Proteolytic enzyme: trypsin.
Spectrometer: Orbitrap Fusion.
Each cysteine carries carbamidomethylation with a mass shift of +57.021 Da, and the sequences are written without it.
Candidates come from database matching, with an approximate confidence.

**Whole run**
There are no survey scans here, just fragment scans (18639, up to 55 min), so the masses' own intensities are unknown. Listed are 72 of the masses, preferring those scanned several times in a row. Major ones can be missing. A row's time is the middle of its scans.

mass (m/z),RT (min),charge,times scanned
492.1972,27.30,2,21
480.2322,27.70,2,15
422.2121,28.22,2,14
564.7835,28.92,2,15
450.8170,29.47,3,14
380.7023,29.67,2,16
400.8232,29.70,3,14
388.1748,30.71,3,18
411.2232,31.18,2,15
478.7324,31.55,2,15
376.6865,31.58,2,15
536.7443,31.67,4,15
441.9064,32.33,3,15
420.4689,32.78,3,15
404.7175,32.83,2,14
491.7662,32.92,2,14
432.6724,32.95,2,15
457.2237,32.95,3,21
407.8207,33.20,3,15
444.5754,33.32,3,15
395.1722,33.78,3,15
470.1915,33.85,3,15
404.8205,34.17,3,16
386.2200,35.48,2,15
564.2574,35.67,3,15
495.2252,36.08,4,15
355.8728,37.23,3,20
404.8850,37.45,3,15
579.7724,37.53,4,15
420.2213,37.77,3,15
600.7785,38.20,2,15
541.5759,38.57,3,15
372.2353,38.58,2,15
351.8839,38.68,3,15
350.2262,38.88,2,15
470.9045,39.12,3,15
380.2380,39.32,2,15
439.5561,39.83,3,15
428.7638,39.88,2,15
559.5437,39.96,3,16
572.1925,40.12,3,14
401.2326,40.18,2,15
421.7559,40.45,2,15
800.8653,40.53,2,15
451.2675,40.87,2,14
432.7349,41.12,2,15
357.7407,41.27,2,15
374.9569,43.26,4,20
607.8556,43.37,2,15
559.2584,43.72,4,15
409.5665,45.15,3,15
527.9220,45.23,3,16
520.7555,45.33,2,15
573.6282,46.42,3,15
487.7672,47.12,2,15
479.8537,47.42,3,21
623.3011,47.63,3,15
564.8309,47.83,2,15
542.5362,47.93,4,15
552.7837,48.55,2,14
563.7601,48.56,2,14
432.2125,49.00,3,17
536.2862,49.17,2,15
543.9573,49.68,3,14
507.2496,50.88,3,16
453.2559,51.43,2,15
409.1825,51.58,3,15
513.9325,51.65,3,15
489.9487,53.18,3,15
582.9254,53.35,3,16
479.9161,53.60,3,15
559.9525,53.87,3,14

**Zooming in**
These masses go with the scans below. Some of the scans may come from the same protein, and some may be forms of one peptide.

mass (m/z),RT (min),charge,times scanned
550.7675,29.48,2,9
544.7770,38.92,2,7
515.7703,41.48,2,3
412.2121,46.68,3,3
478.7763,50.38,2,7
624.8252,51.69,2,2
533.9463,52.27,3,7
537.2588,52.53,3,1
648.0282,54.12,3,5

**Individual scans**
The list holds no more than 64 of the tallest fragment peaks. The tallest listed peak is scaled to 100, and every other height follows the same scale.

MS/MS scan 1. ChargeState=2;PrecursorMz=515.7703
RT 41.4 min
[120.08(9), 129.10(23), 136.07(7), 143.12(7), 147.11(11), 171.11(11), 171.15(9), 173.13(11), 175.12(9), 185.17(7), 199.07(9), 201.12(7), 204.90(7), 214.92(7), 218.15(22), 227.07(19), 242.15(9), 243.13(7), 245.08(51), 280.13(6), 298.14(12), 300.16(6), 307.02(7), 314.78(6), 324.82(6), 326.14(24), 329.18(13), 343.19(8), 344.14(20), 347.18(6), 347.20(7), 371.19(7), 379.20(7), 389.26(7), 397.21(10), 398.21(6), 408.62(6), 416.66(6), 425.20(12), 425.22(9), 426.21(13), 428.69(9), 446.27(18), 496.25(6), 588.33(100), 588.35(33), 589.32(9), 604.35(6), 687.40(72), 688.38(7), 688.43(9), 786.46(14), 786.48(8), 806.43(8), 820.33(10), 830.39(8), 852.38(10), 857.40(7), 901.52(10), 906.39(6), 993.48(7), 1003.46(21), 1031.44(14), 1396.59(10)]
Potential peptides:
1) EDVVAAVEAK, probability 0.99
Peak labels: 129.10 -> y1-H2O, 147.11 -> y1, 201.12 -> y2-NH3, 218.15 -> y2, 227.07 -> b2-H2O, 242.15 -> int. VAA, 245.08 -> b2, 326.14 -> b3-H2O, 329.18 -> y3-H2O, 344.14 -> b3, 347.20 -> y3, 371.19 -> int. AAVE, 425.20 -> b4-H2O, 446.27 -> y4, 496.25 -> b5-H2O, 588.33 -> y6, 687.40 -> y7, 786.48 -> y8, 901.52 -> y9

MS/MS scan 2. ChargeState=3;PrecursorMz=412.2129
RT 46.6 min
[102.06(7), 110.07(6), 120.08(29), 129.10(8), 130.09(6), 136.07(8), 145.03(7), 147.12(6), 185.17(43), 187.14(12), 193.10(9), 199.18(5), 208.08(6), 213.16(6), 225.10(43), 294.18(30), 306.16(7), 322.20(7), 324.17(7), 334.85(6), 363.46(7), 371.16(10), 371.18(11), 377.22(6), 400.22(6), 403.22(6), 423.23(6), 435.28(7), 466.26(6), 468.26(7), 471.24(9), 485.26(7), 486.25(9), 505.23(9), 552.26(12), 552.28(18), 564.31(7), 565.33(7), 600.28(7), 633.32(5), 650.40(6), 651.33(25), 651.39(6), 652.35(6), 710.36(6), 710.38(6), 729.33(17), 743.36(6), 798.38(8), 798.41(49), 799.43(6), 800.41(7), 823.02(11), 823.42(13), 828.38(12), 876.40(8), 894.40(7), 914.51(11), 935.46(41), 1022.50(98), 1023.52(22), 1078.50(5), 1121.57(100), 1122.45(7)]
Potential peptides: unknown

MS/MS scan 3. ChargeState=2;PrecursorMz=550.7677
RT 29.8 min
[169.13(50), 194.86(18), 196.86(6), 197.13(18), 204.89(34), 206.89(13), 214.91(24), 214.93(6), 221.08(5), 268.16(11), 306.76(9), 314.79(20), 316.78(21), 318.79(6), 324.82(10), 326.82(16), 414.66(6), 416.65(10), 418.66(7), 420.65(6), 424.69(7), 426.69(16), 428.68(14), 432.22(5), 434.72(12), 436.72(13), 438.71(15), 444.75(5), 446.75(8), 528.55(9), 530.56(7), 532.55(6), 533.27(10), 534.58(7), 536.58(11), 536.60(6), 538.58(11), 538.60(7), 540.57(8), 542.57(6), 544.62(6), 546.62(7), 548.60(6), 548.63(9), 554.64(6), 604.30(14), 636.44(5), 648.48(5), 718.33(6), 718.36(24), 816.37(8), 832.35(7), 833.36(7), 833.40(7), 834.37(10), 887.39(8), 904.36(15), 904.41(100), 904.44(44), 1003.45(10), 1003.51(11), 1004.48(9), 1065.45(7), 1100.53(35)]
Potential peptides:
1) PVADNATEAGR, probability 0.99
Peak labels: 169.13 -> a2, 197.13 -> b2, 268.16 -> b3, 432.22 -> y4, 533.27 -> y5, 604.30 -> y6, 718.36 -> y7, 833.36 -> y8, 887.39 -> y9-NH3, 904.41 -> y9, 1100.53 -> parent

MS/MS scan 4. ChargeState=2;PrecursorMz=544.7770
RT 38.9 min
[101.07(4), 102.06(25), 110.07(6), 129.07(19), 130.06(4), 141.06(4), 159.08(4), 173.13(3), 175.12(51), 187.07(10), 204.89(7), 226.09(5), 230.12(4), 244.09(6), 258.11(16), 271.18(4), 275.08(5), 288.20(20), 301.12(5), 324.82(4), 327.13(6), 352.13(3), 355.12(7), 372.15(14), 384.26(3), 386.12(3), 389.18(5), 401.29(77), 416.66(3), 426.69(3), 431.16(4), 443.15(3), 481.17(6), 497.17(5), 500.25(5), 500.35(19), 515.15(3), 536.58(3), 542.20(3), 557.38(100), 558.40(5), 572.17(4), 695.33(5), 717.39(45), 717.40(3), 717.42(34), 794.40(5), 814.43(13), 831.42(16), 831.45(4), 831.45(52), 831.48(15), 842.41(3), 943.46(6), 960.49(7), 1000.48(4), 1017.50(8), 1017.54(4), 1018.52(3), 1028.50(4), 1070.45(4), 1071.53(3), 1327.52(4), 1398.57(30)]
Potential peptides:
1) AGENCGVLLR, probability 0.99
Peak labels: 101.07 -> a2, 102.06 -> imm E, 129.07 -> b2, 175.12 -> y1, 187.07 -> int. GE, 258.11 -> b3, 271.18 -> y2-NH3, 275.08 -> int. NC, 288.20 -> y2, 355.12 -> b4-NH3, 372.15 -> b4, 384.26 -> y3-NH3, 401.29 -> y3, 500.25 -> y9-H2O^2, 500.35 -> y4, 515.15 -> b5-NH3, 557.38 -> y5, 572.17 -> b6-NH3, 717.40 -> y6, 814.43 -> y7-NH3, 831.45 -> y7, 943.46 -> y8-NH3, 960.49 -> y8, 1000.48 -> y9-NH3, 1017.50 -> y9

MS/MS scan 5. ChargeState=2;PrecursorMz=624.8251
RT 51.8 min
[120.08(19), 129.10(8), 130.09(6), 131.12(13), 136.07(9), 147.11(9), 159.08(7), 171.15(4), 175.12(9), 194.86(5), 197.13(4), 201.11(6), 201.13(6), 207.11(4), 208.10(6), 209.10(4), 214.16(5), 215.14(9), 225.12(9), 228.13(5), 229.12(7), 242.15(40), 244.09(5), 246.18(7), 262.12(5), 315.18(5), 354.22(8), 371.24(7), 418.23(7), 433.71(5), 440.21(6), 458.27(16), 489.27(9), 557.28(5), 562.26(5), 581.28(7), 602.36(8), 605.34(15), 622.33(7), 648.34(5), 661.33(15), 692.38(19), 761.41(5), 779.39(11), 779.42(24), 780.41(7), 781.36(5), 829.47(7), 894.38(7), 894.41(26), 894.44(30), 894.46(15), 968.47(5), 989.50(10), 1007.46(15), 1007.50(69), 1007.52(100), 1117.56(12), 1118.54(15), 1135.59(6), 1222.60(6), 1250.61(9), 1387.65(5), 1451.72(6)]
Potential peptides:
1) LQLDSSFSPVR, probability 0.90
Peak labels: 120.08 -> imm F, 175.12 -> y1, 197.13 -> int. PV, 214.16 -> a2, 225.12 -> b2-NH3, 229.12 -> int. LD, 242.15 -> b2, 354.22 -> y3-NH3, 371.24 -> y3, 458.27 -> y4, 605.34 -> y5, 692.38 -> y6, 779.39 -> y7, 894.44 -> y8, 989.50 -> y9-H2O, 1007.52 -> y9, 1117.56 -> y10-H2O, 1118.54 -> y10-NH3, 1135.59 -> y10

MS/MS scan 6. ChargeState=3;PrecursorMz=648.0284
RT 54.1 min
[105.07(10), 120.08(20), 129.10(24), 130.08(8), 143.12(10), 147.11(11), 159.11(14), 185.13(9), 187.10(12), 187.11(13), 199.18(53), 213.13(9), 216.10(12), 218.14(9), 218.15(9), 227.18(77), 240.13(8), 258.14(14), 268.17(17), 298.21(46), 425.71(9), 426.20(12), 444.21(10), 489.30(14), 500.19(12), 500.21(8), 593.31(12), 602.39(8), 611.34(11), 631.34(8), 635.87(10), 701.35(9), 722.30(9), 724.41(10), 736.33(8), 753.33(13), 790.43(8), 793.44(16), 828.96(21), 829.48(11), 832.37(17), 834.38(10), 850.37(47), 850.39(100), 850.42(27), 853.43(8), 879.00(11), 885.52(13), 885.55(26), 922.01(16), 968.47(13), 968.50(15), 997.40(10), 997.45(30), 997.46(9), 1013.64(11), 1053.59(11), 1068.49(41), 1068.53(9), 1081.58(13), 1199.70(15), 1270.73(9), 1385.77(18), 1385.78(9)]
Potential peptides:
1) VSVASLDAGEKPSVISAIAK, probability 0.99
Peak labels: 129.10 -> y1-H2O, 147.11 -> y1, 159.11 -> a2, 187.11 -> b2, 240.13 -> int. SVA-H2O, 258.14 -> int. SVA, 268.17 -> b3-H2O, 489.30 -> y5, 602.39 -> y6, 635.87 -> y13^2, 793.44 -> y16^2, 828.96 -> y17^2, 885.55 -> y9, 922.01 -> y19^2, 1013.64 -> y10, 1199.70 -> y12, 1270.73 -> y13, 1385.77 -> y14

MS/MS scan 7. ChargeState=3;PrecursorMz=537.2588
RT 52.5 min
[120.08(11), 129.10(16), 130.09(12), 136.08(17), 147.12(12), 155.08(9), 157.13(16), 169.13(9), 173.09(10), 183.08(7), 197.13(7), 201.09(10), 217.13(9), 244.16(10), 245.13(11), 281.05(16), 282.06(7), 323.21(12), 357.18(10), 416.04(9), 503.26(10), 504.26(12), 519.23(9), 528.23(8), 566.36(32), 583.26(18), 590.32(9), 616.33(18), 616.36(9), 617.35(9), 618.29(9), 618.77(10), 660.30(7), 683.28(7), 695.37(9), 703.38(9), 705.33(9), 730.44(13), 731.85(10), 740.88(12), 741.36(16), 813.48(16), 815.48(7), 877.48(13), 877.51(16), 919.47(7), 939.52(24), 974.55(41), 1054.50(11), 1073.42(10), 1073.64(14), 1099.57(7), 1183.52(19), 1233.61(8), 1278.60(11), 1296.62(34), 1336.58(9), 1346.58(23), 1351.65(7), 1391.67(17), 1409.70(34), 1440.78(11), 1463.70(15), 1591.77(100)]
Potential peptides:
1) EALLESLQEGQQVK and a calcium ion in place of two protons (+37.947 Da), position not fixed by the fragments, probability 0.30
Peak labels: 147.12 -> y1, 173.09 -> a2, 183.08 -> b2-H2O, 201.09 -> b2, 519.23 -> y9-NH3^2, 583.26 -> y10-H2O^2, 731.85 -> y13-H2O^2, 740.88 -> y13^2, 1054.50 -> y9, 1183.52 -> y10, 1278.60 -> y11-H2O, 1296.62 -> y11, 1346.58 -> b12-H2O, 1391.67 -> y12-H2O, 1409.70 -> y12, 1463.70 -> y13-NH3

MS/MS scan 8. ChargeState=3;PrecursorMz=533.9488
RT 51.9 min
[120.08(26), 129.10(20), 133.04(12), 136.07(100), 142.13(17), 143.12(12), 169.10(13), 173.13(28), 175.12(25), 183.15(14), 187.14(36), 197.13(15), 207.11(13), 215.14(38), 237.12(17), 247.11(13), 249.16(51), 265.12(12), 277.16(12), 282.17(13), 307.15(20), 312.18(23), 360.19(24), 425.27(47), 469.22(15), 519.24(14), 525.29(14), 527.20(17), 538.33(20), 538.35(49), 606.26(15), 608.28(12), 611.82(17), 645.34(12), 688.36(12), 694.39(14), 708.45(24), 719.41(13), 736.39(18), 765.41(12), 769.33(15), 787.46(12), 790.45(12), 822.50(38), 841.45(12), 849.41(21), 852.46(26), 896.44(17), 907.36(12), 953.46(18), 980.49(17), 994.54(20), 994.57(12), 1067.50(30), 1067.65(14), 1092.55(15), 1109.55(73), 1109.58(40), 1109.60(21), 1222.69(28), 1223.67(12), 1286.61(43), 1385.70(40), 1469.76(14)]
Potential peptides:
1) ITYIDGDNGILLHR, probability 0.99
Peak labels: 136.07 -> imm Y, 175.12 -> y1, 187.14 -> a2, 197.13 -> b2-H2O, 215.14 -> b2, 312.18 -> y2, 360.19 -> b3-H2O, 425.27 -> y3, 538.35 -> y4, 611.82 -> y11^2, 708.45 -> y6, 822.50 -> y7, 994.54 -> y9, 1092.55 -> y10-NH3, 1109.58 -> y10, 1385.70 -> y12, 1469.76 -> y13-NH3

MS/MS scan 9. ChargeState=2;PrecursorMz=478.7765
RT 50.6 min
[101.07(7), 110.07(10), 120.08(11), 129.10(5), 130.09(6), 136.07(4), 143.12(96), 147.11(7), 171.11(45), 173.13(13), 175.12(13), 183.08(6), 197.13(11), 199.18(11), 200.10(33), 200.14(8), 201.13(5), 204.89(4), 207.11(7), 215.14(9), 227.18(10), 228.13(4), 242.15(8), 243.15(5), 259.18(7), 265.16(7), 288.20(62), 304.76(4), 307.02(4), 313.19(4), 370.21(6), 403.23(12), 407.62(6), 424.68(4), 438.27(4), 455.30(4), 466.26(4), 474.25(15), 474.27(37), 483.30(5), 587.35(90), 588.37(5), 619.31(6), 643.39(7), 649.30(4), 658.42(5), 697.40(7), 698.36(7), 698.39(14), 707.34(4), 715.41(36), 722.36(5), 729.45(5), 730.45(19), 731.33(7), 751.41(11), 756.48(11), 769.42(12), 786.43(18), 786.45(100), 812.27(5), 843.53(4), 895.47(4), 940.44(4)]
Potential peptides:
1) GIAQLADLR, probability 0.99
Peak labels: 101.07 -> imm Q, 143.12 -> a2, 171.11 -> b2, 175.12 -> y1, 200.10 -> int. AQ, 242.15 -> b3, 288.20 -> y2, 370.21 -> b4, 403.23 -> y3, 455.30 -> a5, 466.26 -> b5-NH3, 474.27 -> y4, 483.30 -> b5, 587.35 -> y5, 697.40 -> y6-H2O, 698.39 -> y6-NH3, 715.41 -> y6, 769.42 -> y7-NH3, 786.45 -> y7

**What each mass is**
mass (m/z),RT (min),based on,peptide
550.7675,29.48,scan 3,PVADNATEAGR
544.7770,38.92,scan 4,AGENCGVLLR
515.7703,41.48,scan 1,EDVVAAVEAK
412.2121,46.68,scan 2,not assigned
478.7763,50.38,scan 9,GIAQLADLR
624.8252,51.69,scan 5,LQLDSSFSPVR
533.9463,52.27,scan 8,ITYIDGDNGILLHR
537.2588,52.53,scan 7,EALLESLQEGQQVK with a calcium ion in place of two protons (+37.947 Da) (unlocalised) (only a guess)
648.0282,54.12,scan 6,VSVASLDAGEKPSVISAIAK